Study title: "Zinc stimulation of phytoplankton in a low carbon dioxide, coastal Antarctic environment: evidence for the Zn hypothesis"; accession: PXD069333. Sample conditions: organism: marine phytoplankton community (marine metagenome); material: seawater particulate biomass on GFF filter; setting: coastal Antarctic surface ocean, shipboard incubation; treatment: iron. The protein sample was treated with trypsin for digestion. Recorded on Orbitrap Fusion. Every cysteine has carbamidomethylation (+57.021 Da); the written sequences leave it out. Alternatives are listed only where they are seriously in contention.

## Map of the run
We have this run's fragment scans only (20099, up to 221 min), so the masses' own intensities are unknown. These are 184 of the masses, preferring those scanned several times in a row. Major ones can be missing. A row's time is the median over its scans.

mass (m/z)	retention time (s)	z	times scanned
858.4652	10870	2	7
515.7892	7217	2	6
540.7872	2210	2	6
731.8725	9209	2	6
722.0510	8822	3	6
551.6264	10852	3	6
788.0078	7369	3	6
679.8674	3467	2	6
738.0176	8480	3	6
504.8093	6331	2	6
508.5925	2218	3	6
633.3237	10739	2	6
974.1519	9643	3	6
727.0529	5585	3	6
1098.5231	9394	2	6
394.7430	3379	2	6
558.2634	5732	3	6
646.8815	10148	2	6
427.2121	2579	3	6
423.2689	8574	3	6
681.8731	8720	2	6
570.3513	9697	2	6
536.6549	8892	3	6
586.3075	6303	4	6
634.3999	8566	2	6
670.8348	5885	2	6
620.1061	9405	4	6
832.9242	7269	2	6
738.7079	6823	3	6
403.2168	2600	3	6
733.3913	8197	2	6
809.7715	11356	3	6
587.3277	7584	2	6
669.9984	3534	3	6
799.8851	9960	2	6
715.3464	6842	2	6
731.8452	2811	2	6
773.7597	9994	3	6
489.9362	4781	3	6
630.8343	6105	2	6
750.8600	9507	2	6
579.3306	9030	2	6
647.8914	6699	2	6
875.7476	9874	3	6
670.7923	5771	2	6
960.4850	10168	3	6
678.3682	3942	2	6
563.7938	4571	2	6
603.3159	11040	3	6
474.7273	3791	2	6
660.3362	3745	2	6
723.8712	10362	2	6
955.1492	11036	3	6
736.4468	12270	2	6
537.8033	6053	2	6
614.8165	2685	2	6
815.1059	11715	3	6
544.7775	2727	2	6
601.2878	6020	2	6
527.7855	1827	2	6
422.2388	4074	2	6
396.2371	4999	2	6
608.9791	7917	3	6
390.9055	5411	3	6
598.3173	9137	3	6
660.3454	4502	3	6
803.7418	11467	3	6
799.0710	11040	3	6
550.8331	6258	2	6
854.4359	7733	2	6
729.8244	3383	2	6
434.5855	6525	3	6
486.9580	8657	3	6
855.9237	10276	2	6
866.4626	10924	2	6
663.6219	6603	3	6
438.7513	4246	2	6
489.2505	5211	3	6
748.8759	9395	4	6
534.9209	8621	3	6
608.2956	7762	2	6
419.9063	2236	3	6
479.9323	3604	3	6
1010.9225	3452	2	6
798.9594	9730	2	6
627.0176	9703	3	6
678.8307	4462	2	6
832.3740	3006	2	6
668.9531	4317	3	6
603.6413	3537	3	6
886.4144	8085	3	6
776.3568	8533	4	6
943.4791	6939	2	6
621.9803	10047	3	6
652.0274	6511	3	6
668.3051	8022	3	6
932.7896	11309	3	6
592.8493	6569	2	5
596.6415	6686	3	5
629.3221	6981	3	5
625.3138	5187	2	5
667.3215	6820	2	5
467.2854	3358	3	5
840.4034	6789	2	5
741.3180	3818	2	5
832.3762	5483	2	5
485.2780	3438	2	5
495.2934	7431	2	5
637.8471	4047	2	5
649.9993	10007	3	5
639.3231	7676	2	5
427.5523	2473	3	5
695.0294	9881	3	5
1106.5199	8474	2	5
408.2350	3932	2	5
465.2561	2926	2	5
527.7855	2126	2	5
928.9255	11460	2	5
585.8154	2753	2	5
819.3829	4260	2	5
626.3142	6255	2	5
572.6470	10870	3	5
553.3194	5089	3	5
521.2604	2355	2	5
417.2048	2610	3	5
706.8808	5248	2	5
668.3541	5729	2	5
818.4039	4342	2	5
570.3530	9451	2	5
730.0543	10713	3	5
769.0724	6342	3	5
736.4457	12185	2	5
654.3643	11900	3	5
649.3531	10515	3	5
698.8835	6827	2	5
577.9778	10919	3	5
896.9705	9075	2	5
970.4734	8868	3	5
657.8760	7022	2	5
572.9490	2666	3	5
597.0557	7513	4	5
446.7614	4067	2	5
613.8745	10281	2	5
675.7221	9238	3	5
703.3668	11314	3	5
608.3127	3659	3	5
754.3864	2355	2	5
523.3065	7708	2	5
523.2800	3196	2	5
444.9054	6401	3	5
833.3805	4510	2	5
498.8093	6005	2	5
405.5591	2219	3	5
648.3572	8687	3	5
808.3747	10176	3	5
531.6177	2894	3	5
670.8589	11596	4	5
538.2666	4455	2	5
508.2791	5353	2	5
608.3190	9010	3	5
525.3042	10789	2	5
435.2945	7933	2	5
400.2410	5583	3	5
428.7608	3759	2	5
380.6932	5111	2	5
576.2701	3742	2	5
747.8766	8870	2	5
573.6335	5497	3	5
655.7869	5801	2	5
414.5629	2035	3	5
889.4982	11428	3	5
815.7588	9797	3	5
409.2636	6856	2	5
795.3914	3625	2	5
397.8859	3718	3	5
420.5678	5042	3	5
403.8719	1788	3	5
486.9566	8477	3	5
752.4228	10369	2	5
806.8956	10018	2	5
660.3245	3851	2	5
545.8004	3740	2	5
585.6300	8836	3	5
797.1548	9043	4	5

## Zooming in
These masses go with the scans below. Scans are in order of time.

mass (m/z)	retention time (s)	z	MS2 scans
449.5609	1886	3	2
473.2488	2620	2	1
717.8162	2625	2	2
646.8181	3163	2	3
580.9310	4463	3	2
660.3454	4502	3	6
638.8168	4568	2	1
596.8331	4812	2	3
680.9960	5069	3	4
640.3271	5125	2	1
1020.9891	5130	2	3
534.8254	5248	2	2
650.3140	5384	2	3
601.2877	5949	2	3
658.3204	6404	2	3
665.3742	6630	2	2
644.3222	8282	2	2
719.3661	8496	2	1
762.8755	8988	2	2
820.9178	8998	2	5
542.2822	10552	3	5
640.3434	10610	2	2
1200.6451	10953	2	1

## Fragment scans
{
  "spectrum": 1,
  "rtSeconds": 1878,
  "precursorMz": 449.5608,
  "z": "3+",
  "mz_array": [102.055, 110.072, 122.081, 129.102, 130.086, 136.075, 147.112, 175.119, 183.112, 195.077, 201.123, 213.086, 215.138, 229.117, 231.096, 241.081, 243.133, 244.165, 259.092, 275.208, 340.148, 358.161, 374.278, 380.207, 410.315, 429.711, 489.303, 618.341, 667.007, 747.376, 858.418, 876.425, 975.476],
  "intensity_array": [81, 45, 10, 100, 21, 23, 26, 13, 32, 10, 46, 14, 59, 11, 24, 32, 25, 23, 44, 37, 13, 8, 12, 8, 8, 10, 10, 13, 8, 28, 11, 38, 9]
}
Peak annotations: no assignments
Call: none found

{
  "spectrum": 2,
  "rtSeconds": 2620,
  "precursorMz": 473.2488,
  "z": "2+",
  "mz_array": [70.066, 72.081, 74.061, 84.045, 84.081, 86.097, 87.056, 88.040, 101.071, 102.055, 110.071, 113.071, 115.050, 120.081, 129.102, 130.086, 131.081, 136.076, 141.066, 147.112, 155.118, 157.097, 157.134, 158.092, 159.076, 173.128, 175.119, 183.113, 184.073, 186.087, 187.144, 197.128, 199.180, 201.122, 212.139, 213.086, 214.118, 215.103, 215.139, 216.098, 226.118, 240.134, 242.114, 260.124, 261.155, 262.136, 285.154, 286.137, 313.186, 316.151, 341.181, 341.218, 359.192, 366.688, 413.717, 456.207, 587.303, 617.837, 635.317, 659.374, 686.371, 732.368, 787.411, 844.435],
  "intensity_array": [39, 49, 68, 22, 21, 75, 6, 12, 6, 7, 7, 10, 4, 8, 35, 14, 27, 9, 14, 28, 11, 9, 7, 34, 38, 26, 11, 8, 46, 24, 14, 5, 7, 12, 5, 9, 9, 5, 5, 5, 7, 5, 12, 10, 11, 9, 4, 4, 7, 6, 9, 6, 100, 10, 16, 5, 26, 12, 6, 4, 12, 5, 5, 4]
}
Peak annotations: y(1) +K 147.112, y(2) +D 262.136, y(6) 686.371, y(7) +T 787.411, y(8) +G 844.435, b(2) +TG 159.076, b(3) +T 260.124, b(4) +V 359.192, b(6) +DI 587.303, y(1)-H2O 129.102, y(1)-NH3 130.086, y(8)-H2O++ 413.717, b(2)-H2O 141.066, b(3)-H2O 242.114, b(4)-H2O 341.181, b(5)-H2O 456.207, a(1) 74.061, a(2) 131.081, TV-CO internal 173.128, TV-H2O internal 183.113, TV internal 201.122, PD internal 213.086, VD internal 215.103, TVD internal 316.151, P immonium 70.066, V immonium 72.081, K-NH3 immonium 84.081, L/I immonium 86.097, D immonium 88.040
Call: TGTVDIPDK (0.99)

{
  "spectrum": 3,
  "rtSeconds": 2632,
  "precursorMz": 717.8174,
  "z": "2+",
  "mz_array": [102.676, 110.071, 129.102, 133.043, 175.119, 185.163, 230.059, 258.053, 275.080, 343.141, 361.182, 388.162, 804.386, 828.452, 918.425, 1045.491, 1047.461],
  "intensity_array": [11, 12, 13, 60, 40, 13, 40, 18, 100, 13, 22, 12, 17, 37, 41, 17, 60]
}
Peak annotations: y(1) +R 175.119, y(3) +GE 361.182, y(7) 804.386, y(8) +N 918.425, y(9) +E 1047.461, b(2) +CN 275.080, b(3) +I 388.162, b(2)-NH3 258.053, a(1) 133.043
Call: CNIENDQSIGER (0.99)

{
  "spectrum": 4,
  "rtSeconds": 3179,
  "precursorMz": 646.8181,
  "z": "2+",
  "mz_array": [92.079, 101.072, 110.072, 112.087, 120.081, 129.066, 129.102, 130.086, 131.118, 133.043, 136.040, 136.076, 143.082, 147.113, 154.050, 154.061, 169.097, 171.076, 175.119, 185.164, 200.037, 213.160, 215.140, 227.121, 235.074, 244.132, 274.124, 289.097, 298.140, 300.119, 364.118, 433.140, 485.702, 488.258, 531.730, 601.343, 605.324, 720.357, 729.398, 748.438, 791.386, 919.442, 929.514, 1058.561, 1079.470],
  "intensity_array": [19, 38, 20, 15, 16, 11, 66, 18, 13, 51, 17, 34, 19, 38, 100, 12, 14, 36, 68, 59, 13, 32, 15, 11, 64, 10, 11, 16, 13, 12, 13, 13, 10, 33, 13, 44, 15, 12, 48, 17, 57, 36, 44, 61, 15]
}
Peak annotations: y(1) +R 175.119, y(4) +NAQ 488.258, y(5) +L 601.343, y(6) +Q 729.398, y(8) +SL 929.514, y(9) +E 1058.561, b(2) +SM[Oxidation] 235.074, b(3) +E 364.118, b(2)-CH4SO 171.076, b(3)-CH4SO 300.119, b(4)-H2O 433.140, Q immonium 101.072, R-NH3 immonium 112.087
Call: SM[Oxidation]ESLQLNAQR (0.99)

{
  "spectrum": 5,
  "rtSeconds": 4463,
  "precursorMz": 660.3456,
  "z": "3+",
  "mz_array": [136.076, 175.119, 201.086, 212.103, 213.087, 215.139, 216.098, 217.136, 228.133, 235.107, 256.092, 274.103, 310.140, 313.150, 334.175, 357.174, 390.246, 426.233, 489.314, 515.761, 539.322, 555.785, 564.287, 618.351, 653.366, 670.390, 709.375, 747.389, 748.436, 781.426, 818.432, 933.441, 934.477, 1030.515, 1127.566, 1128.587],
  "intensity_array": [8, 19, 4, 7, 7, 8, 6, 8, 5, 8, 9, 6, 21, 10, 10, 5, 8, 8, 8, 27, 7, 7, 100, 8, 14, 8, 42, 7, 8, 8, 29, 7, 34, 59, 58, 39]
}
Peak annotations: y(1) +R 175.119, y(3) +SK 390.246, y(4) +V 489.314, y(5) +E 618.351, y(6) +E 747.389, y(7) +A 818.432, y(9) +PD 1030.515, y(9)++ 515.761, y(10) +P 1127.566, y(10)++ 564.287, b(4) 426.233, b(5) +L 539.322, b(6) +N 653.366, b(7) +Q 781.426, y(10)-NH3++ 555.785, AE internal 201.086, PN internal 212.103, PD internal 213.087, TL internal 215.139, NT internal 216.098, LN internal 228.133, PPD internal 310.140, PNT internal 313.150
Call: LPNTLNQAPPDAEEVSKR (0.99)

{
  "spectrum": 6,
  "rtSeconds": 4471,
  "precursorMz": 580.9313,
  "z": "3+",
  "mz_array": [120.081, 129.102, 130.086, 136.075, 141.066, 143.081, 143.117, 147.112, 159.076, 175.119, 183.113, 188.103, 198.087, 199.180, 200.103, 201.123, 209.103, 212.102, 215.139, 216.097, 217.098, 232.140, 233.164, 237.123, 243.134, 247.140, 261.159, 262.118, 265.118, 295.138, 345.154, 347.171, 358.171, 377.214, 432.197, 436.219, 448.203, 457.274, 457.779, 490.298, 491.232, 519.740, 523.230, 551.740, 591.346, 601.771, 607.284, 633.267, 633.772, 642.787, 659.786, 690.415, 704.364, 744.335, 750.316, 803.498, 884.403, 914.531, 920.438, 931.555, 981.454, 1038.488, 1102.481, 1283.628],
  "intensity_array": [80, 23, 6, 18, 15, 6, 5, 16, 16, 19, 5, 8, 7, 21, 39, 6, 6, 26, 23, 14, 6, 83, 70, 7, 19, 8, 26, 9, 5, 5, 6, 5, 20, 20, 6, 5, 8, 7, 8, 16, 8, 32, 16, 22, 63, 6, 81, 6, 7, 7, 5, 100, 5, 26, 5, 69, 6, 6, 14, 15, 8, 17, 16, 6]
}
Peak annotations: y(1) +R 175.119, y(2) +G 232.140, y(3) +D 347.171, y(5) +PY 607.284, y(6) +H 744.335, y(9)++ +PGM[Oxidation] 523.230, y(10) +G 1102.481, y(10)++ 551.740, y(11)++ +Y 633.267, b(2) +IF 261.159, y(5)-H2O++ 295.138, y(8)-CH4SO 884.403, y(9)-CH4SO 981.454, y(9)-CH4SO++ 491.232, y(10)-CH4SO++ 519.740, b(3)-NH3 358.171, a(2) 233.164, GPG internal 212.102, F immonium 120.081, Y immonium 136.075, y(11)++ isotope 633.772
Call: IFNTYGPGM[Oxidation]HPYDGR (0.99)

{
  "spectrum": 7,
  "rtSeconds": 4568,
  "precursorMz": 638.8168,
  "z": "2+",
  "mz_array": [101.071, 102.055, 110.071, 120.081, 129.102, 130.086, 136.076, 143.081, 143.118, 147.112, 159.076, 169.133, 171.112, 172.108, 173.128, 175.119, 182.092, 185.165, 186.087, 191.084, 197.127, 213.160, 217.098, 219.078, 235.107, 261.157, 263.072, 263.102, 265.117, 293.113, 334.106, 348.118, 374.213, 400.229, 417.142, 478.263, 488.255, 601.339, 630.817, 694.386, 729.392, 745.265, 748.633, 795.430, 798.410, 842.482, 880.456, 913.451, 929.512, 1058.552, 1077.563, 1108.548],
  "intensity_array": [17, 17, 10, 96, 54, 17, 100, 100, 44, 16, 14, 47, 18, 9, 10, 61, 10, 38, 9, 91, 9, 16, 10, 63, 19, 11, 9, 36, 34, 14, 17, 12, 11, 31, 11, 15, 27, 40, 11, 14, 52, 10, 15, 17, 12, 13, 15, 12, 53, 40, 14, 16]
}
Against scan 4, this peptide measures about 16.00 Da lighter. Recurring here: that scan's y(1), y(4), y(5), y(6), y(8) and y(9). Moved by the same mass: scan 4's b(2) to 219.078, b(3) to 348.118.
Peak annotations: y(1) +R 175.119, y(3) +AQ 374.213, y(4) +N 488.255, y(5) +L 601.339, y(6) +Q 729.392, y(7) +L 842.482, y(8) +S 929.512, y(9) +E 1058.552, b(2) +SM 219.078, b(3) +E 348.118, b(4)-H2O 417.142, a(2) 191.084, Q immonium 101.071, E immonium 102.055
Call: SMESLQLNAQR (0.90)

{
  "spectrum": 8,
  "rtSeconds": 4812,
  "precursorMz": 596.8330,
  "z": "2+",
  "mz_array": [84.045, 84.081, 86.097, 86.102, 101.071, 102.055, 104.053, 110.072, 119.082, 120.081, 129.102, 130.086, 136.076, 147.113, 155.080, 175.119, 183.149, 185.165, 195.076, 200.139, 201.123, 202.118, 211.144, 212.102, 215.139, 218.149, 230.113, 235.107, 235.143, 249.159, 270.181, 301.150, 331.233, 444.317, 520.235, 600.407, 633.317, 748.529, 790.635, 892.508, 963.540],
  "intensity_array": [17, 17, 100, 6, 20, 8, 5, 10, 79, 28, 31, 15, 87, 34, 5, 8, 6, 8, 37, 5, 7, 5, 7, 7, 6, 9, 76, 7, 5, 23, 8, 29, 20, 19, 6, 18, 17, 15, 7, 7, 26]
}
Peak annotations: y(1) +K 147.113, y(2) +A 218.149, y(3) +I 331.233, y(4) +I 444.317, y(6) +GV 600.407, y(8) +YE 892.508, y(9) +A 963.540, b(2) +TQ 230.113, b(3) +A 301.150, y(1)-H2O 129.102, y(1)-NH3 130.086, y(2)-H2O 200.139, y(2)-NH3 201.123, b(2)-H2O 212.102, a(2) 202.118, AY internal 235.107, GVI internal 270.181, E-H2O immonium 84.045, K-NH3 immonium 84.081, L/I immonium 86.097, Q immonium 101.071, E immonium 102.055, Y immonium 136.076
Call: TQAYEGVIIAK (0.99)

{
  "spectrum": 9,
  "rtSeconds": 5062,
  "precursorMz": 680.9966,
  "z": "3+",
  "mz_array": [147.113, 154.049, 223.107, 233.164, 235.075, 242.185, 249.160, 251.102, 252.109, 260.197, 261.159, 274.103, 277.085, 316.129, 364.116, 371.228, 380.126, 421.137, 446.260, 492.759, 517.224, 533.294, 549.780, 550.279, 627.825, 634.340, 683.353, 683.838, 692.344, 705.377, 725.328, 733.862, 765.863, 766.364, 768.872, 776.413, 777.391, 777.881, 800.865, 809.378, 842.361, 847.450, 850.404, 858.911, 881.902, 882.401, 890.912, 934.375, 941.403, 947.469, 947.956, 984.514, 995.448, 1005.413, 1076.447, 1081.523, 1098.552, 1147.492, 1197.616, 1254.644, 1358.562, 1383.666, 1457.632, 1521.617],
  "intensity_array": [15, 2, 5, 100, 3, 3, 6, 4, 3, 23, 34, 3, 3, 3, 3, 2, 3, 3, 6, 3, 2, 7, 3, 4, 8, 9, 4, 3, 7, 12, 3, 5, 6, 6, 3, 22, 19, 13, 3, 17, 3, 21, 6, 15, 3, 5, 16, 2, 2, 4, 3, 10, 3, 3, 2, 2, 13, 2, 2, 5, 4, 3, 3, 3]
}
Peak annotations: y(1) +K 147.113, y(2) +I 260.197, y(4) +GE 446.260, y(5) +S 533.294, y(6) +T 634.340, y(7) +A 705.377, y(8) +A 776.413, y(9) +A 847.450, y(10) +H 984.514, y(10)++ 492.759, y(11) +N 1098.552, y(11)++ 549.780, y(12) +V 1197.616, y(13) +G 1254.644, y(13)++ 627.825, y(14)++ +E 692.344, y(15)++ +M[Oxidation] 765.863, y(16)++ +S 809.378, y(17)++ +Y 890.912, b(2) +FL 261.159, y(2)-H2O 242.185, y(3)-H2O 371.228, y(11)-NH3 1081.523, y(14)-NH3++ 683.838, y(15)-CH4SO++ 733.862, y(16)-NH3++ 800.865, y(17)-CH4SO++ 858.911, y(17)-H2O++ 881.902, a(2) 233.164, YS-CO internal 223.107, SM[Oxidation] internal 235.075, YS internal 251.102, NH internal 252.109, SGE internal 274.103, M[Oxidation]E internal 277.085, SM[Oxidation]E internal 364.116, SM[Oxidation]EG internal 421.137, y(11)++ isotope 550.279, y(15)++ isotope 766.364, y(17)-H2O++ isotope 882.401
Call: FLYSM[Oxidation]EGVNHAAATSGEIK (0.99)

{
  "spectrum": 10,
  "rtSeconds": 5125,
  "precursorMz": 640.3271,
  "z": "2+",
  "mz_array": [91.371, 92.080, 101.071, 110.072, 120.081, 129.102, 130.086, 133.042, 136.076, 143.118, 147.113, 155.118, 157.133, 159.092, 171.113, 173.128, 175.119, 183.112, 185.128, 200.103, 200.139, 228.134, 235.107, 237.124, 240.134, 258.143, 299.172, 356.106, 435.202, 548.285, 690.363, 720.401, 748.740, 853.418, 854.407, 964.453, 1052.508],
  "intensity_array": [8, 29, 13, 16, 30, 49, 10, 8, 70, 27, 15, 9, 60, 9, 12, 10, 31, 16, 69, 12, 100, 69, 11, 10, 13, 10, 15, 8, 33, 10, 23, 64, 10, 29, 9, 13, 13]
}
Peak annotations: y(1) +K 147.113, y(3) +CQ 435.202, y(4) +I 548.285, y(6) +AA 690.363, y(7) +Y 853.418, y(9) +AQ 1052.508, b(2) +NL 228.134, b(3) +A 299.172, y(1)-H2O 129.102, y(1)-NH3 130.086, y(2)-NH3 258.143, y(8)-NH3 964.453, a(2) 200.139, LA-CO internal 157.133, LA internal 185.128, AQ internal 200.103, YA internal 235.107, Q immonium 101.071, C(cam) immonium 133.042, Y immonium 136.076
Call: NLAQYAAICQK (0.99)

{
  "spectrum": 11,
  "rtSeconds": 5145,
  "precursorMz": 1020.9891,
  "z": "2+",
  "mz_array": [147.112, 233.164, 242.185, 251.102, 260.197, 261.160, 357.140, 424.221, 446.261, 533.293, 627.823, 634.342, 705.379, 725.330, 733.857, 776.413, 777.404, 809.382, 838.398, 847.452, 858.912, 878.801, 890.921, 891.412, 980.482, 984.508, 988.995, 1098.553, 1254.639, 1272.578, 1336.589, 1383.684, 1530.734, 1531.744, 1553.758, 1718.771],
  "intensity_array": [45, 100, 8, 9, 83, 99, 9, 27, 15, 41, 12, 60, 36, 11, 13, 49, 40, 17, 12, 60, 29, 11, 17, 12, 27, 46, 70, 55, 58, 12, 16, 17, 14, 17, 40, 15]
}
Same neutral mass as scan 9, at another charge. Recurring here: scan 9's y(8), y(9), y(10), y(11), y(13), y(13)++, y(16)++ and y(17)++.
Peak annotations: y(1) +K 147.112, y(2) +I 260.197, y(4) +GE 446.261, y(5) +S 533.293, y(6) +T 634.342, y(7) +A 705.379, y(8) +A 776.413, y(9) +A 847.452, y(10) +H 984.508, y(11) +N 1098.553, y(13) +GV 1254.639, y(13)++ 627.823, y(14) +E 1383.684, y(15) +M[Oxidation] 1530.734, y(16)++ +S 809.382, y(17)++ +Y 890.921, b(2) +FL 261.160, b(3) +Y 424.221, b(12) 1336.589, y(2)-H2O 242.185, y(16)-CH4SO 1553.758, y(17)-CH4SO++ 858.912, a(2) 233.164, p-CH4SO++ 988.995, YS internal 251.102, y(15) isotope 1531.744
Call: FLYSM[Oxidation]EGVNHAAATSGEIK (0.99)

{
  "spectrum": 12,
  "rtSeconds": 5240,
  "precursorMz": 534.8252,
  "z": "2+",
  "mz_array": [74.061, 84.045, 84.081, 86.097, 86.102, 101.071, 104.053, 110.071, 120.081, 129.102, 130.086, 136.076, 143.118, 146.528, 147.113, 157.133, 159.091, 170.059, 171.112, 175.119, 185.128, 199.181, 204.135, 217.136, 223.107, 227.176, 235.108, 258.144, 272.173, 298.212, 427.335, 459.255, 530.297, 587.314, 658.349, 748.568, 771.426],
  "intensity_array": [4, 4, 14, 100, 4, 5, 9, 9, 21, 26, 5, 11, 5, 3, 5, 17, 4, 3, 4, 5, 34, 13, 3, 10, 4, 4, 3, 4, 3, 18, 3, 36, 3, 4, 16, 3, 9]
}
Peak annotations: y(1) +K 147.113, y(2) +G 204.135, y(5) +PGT 459.255, y(6) +A 530.297, y(7) +G 587.314, y(8) +A 658.349, y(9) +L 771.426, b(2) +AL 185.128, b(3) +L 298.212, y(1)-H2O 129.102, y(1)-NH3 130.086, a(2) 157.133, LL-CO internal 199.181, LL internal 227.176, T immonium 74.061, K-NH3 immonium 84.081, L/I immonium 86.097
Call: ALLLAGAPGTGK (0.99)

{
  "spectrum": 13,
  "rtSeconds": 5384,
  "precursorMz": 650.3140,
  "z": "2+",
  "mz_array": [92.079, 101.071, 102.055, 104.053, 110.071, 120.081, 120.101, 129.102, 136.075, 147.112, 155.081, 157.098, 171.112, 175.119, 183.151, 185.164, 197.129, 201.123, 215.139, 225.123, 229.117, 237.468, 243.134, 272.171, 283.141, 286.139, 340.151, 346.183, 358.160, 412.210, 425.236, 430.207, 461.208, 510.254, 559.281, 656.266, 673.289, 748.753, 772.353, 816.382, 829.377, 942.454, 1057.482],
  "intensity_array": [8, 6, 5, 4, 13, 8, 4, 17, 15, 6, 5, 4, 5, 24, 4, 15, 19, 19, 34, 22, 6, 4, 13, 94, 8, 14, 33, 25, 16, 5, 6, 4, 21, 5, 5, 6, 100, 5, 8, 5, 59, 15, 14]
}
Peak annotations: y(1) +R 175.119, y(3) +NG 346.183, y(4) +D 461.208, y(6) +PD 673.289, y(7) +V 772.353, y(8) +G 829.377, y(9) +I 942.454, y(10) +D 1057.482, b(2) +EL 243.134, b(3) +D 358.160, y(6)-NH3 656.266, b(2)-H2O 225.123, b(3)-H2O 340.151, b(5)-H2O 510.254, a(1) 102.055, a(2) 215.139, GV-CO internal 129.102, GV internal 157.098, IG internal 171.112, VP internal 197.129, LD-CO internal 201.123, LD internal 229.117, DIG internal 286.139
Call: ELDIGVPDDNGR (0.99)

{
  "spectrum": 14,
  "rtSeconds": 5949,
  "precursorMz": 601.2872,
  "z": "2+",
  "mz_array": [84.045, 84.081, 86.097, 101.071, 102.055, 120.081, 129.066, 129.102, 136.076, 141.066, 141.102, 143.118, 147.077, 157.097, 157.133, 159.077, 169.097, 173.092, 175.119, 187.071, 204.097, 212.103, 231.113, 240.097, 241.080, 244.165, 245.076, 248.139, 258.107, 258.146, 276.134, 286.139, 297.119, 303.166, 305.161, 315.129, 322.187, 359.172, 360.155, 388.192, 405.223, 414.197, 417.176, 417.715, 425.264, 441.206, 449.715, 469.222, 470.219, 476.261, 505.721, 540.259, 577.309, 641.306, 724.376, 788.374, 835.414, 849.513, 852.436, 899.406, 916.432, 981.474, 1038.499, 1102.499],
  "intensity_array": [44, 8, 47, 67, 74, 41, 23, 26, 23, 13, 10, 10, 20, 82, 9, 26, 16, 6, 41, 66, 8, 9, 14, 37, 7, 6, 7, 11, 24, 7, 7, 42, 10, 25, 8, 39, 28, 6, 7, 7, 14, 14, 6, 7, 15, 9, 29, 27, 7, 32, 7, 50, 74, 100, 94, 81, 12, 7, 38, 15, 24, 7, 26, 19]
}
Peak annotations: y(1) +R 175.119, y(2) +F 322.187, y(3) +M[Oxidation] 469.222, y(4) +A 540.259, y(5) +T 641.306, y(6) +F 788.374, y(7) +Q 916.432, y(9) +AD 1102.499, b(3) +VAD 286.139, b(4) +Q 414.197, y(2)-NH3 305.161, y(3)-CH4SO 405.223, y(4)-CH4SO 476.261, y(5)-CH4SO 577.309, y(6)-CH4SO 724.376, y(7)-CH4SO 852.436, y(7)-NH3 899.406, y(7)-H2O++ 449.715, y(9)-CH4SO 1038.499, a(2) 143.118, a(3) 258.146, ADQ internal 315.129, Q-NH3 immonium 84.045, Q immonium 101.071, F immonium 120.081
Call: VADQFTAM[Oxidation]FR (0.75)

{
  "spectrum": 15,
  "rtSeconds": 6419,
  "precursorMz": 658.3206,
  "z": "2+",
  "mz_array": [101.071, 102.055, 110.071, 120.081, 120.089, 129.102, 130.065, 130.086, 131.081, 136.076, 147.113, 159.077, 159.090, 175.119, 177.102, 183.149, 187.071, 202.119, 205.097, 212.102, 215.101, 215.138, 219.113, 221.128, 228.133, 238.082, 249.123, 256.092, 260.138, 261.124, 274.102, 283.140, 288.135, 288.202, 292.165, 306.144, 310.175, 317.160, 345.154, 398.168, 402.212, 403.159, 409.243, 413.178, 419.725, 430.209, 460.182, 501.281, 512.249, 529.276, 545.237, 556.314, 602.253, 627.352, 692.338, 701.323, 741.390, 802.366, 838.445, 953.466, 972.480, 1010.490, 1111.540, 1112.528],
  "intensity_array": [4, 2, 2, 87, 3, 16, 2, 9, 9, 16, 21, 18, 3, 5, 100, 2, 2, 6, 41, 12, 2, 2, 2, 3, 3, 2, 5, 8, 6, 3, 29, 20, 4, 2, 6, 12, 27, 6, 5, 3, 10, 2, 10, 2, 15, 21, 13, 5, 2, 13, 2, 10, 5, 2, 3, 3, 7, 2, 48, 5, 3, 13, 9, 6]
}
Peak annotations: y(1) +K 147.113, y(2) +Y 310.175, y(3) +V 409.243, y(4) +F 556.314, y(5) +A 627.352, y(6) +N 741.390, y(7) +P 838.445, y(7)++ 419.725, y(8) +D 953.466, y(9) +G 1010.490, y(10) +T 1111.540, b(2) +GF 205.097, b(3) +T 306.144, y(1)-H2O 129.102, y(1)-NH3 130.086, y(2)-H2O 292.165, b(3)-H2O 288.135, b(4)-H2O 345.154, b(5)-H2O 460.182, a(2) 177.102, TG-CO internal 131.081, TG internal 159.077, PN internal 212.102, AF internal 219.113, FT-CO internal 221.128, FT internal 249.123, TGD-H2O internal 256.092, TGD internal 274.102, PNA internal 283.140, DPNA internal 398.168, PNAF internal 430.209, PNAFV internal 529.276, PNAFVY internal 692.338, F immonium 120.081, Y immonium 136.076
Call: GFTGDPNAFVYK (0.99)

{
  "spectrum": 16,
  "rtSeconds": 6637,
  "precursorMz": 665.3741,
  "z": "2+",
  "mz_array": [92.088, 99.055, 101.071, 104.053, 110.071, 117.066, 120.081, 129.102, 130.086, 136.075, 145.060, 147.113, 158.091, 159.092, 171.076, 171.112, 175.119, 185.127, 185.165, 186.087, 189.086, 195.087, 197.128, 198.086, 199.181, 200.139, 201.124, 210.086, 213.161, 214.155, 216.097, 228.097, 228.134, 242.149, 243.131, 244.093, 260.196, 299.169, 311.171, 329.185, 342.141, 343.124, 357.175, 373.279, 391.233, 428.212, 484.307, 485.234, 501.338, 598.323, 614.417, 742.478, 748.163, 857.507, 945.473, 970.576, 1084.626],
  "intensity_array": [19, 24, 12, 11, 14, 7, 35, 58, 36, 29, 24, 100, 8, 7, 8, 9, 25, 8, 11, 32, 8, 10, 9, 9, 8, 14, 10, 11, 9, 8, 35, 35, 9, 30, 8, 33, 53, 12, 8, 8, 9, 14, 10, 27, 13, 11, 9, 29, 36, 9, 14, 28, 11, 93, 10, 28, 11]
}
Peak annotations: y(1) +K 147.113, y(2) +I 260.196, y(3) +I 373.279, y(4) +Q 501.338, y(5) +I 614.417, y(6) +Q 742.478, y(7) +D 857.507, y(9) +NL 1084.626, b(2) +GS 145.060, y(1)-H2O 129.102, y(1)-NH3 130.086, y(4)-NH3 484.307, b(3)-H2O 228.097, b(4)-H2O 342.141, b(4)-NH3 343.124, a(2) 117.066, ST-H2O internal 171.076, ST internal 189.086, TN-H2O internal 198.086, NL-CO internal 200.139, QI-CO internal 214.155, TN internal 216.097, NL internal 228.134, QI internal 242.149, DQ internal 244.093, LDQ internal 357.175, DQIQ internal 485.234, Q immonium 101.071
Call: GSTNLDQIQIIK (0.99)

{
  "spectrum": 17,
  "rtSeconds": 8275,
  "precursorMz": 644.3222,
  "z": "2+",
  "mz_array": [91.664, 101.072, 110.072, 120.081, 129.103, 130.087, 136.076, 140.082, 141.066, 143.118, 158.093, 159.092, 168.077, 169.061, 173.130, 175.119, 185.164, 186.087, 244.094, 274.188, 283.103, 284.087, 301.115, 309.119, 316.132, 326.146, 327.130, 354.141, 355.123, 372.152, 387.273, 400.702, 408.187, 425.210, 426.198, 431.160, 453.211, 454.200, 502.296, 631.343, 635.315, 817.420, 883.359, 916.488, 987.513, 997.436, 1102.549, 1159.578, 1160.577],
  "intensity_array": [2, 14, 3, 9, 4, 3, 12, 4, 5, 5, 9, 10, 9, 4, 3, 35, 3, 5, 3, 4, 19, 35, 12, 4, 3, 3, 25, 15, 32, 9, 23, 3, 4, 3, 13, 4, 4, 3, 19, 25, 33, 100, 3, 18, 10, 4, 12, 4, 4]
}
Peak annotations: no assignments
Call: no reliable match

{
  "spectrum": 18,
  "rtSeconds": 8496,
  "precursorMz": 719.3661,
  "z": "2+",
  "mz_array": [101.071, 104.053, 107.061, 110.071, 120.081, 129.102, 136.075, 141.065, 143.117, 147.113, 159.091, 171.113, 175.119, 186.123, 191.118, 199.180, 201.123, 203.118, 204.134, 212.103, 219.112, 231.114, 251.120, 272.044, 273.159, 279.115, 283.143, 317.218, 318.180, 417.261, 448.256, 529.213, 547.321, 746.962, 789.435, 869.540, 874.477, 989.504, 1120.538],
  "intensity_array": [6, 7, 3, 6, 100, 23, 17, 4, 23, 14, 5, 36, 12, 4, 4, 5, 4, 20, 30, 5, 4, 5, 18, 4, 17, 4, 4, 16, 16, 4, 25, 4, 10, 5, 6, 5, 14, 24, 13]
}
Peak annotations: y(1) +K 147.113, y(2) +G 204.134, y(3) +L 317.218, y(4) +M 448.256, y(5) +V 547.321, y(9) 874.477, y(10) +D 989.504, y(11) +M 1120.538, b(2) +VA 171.113, b(3) +F 318.180, y(1)-H2O 129.102, y(2)-H2O 186.123, a(2) 143.117, AF-CO internal 191.118, AF internal 219.112, VM internal 231.114, FM-CO internal 251.120, FM internal 279.115, M immonium 104.053, F immonium 120.081
Call: VAFMDGNGVVMLGK (0.99)

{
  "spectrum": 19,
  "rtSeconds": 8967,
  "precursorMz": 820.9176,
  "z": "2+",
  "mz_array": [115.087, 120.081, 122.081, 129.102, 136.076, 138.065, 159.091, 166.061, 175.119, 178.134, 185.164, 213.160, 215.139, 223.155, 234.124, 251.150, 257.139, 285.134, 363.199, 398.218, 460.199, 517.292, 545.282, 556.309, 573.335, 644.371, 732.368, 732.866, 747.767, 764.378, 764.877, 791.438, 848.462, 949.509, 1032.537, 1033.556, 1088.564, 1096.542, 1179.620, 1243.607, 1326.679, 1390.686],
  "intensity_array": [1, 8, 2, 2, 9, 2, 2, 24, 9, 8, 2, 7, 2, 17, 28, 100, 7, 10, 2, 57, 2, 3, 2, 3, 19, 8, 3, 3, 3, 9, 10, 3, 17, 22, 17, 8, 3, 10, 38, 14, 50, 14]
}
Peak annotations: y(1) +R 175.119, y(3) +TS 363.199, y(5) +PL 573.335, y(6) +A 644.371, y(7) +F 791.438, y(8) +G 848.462, y(9) +T 949.509, y(10) +M[Oxidation] 1096.542, y(11) +F 1243.607, y(12) +F 1390.686, y(13)++ +H 764.378, b(2) +LH 251.150, b(3) +F 398.218, b(4) +F 545.282, y(5)-NH3 556.309, y(11)-CH4SO 1179.620, y(12)-CH4SO 1326.679, a(2) 223.155, a(4) 517.292, LT internal 215.139, HF-CO internal 257.139, HF internal 285.134, F immonium 120.081, y(13)++ isotope 764.877
Call: LHFFM[Oxidation]TGFAPLTSR (0.99)

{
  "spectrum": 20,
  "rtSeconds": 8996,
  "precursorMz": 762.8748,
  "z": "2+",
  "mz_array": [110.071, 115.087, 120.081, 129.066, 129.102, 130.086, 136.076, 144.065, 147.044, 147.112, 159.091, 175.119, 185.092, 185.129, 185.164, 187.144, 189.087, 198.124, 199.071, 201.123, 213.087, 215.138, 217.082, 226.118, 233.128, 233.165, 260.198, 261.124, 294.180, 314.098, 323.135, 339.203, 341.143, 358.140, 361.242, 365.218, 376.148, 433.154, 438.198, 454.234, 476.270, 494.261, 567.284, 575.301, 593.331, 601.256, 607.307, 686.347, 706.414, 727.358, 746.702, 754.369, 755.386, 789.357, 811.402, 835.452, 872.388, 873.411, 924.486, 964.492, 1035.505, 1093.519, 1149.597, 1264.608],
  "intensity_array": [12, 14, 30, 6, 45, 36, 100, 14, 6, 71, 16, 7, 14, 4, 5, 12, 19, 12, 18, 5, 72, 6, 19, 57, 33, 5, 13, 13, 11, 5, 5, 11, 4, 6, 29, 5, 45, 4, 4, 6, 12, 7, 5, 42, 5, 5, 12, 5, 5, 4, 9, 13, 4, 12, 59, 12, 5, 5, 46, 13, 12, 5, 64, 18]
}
Peak annotations: y(1) +K 147.112, y(2) +I 260.198, y(3) +T 361.242, y(4) +D 476.270, y(5) +M 607.307, y(6) +F 754.369, y(7) +G 811.402, y(8) +L 924.486, y(10) +PQ 1149.597, y(10)++ 575.301, y(11) +D 1264.608, b(2) +YP 261.124, b(3) +D 376.148, b(5) +PQ 601.256, y(1)-H2O 129.102, y(1)-NH3 130.086, y(8)-NH3++ 454.234, y(9)-NH3 1035.505, b(3)-H2O 358.140, a(2) 233.128, PD-CO internal 185.092, TI-CO internal 187.144, DT-CO internal 189.087, PQ-CO internal 198.124, DT-H2O internal 199.071, PD internal 213.087, TI internal 215.138, DT internal 217.082, PQ internal 226.118, PQL internal 339.203, DPQ internal 341.143, PDPQ internal 438.198, F immonium 120.081, Y immonium 136.076
Call: YPDPQLGFMDTIK (0.99)

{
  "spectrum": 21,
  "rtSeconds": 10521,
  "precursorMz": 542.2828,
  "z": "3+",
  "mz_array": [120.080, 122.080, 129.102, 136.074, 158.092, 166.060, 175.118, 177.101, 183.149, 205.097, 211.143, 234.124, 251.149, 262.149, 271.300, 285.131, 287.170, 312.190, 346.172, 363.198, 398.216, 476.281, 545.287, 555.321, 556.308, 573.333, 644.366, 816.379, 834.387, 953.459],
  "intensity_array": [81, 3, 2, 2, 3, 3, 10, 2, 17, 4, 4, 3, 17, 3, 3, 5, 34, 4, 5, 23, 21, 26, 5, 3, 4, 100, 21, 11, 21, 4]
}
Compared with scan 19, the neutral mass is about 15.99 Da lighter. The peaks in common include that scan's b(2), b(3), b(4), y(1), y(3), y(5) and y(6).
Peak annotations: y(1) +R 175.118, y(2) +S 262.149, y(3) +T 363.198, y(4) +L 476.281, y(5) +P 573.333, y(5)++ 287.170, y(6) +A 644.366, b(2) +LH 251.149, b(3) +F 398.216, b(4) +F 545.287, b(7) +MTG 834.387, y(1)-NH3 158.092, y(3)-NH3 346.172, y(5)-H2O 555.321, y(5)-NH3 556.308, b(7)-H2O 816.379, GF-CO internal 177.101, PL-CO internal 183.149, GF internal 205.097, PL internal 211.143, HF internal 285.131, PLT internal 312.190, F immonium 120.080
Call: LHFFMTGFAPLTSR (0.99)

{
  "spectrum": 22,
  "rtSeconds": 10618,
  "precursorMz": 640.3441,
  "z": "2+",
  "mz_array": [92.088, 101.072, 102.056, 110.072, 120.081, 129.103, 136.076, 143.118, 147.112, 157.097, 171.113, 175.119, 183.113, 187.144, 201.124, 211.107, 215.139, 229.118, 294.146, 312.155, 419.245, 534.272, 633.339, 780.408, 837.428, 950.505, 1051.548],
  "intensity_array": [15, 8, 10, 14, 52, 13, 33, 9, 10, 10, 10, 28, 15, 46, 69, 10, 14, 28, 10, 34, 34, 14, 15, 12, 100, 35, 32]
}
Peak annotations: y(1) +R 175.119, y(3) +LM 419.245, y(4) +D 534.272, y(5) +V 633.339, y(6) +F 780.408, y(7) +G 837.428, y(8) +L 950.505, b(2) +EV 229.118, b(2)-H2O 211.107, b(3)-H2O 312.155, a(1) 102.056, a(2) 201.124, LG-CO internal 143.118, LG internal 171.113, TL-CO internal 187.144, TL internal 215.139, F immonium 120.081
Call: EVTLGFVDLMR (0.90)

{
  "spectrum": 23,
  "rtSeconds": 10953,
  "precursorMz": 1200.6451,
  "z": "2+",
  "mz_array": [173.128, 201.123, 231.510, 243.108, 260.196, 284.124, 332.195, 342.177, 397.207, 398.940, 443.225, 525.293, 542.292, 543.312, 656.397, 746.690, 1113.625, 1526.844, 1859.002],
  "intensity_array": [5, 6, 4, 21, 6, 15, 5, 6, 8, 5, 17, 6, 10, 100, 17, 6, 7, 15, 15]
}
Peak annotations: y(2) +IK 260.196, y(5) +PGE 543.312, y(6) +I 656.397, y(10) 1113.625, y(14) 1526.844, y(17) +GQF 1859.002, b(2) +SL 201.123, b(4) +NQ 443.225, b(5) +V 542.292, a(2) 173.128, NQ internal 243.108, PGE internal 284.124, NQV internal 342.177, IPGE internal 397.207
Call: SLNQVGQFTAQIQTLDIPGEIK (0.90)

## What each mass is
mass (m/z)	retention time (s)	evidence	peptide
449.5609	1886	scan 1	no label
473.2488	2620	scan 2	TGTVDIPDK
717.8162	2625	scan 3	CNIENDQSIGER
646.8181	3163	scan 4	SM[Oxidation]ESLQLNAQR
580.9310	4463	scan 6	IFNTYGPGM[Oxidation]HPYDGR
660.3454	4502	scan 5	LPNTLNQAPPDAEEVSKR
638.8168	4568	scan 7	SMESLQLNAQR
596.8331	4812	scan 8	TQAYEGVIIAK
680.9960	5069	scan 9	FLYSM[Oxidation]EGVNHAAATSGEIK
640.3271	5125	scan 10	NLAQYAAICQK
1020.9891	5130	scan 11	FLYSM[Oxidation]EGVNHAAATSGEIK
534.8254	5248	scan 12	ALLLAGAPGTGK
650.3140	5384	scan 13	ELDIGVPDDNGR
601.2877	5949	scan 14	VADQFTAM[Oxidation]FR (uncertain)
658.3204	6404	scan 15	GFTGDPNAFVYK
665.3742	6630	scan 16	GSTNLDQIQIIK
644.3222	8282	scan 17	no label
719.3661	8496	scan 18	VAFMDGNGVVMLGK
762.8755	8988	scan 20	YPDPQLGFMDTIK
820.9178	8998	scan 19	LHFFM[Oxidation]TGFAPLTSR
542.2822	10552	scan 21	LHFFMTGFAPLTSR
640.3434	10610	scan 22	EVTLGFVDLMR
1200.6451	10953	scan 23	SLNQVGQFTAQIQTLDIPGEIK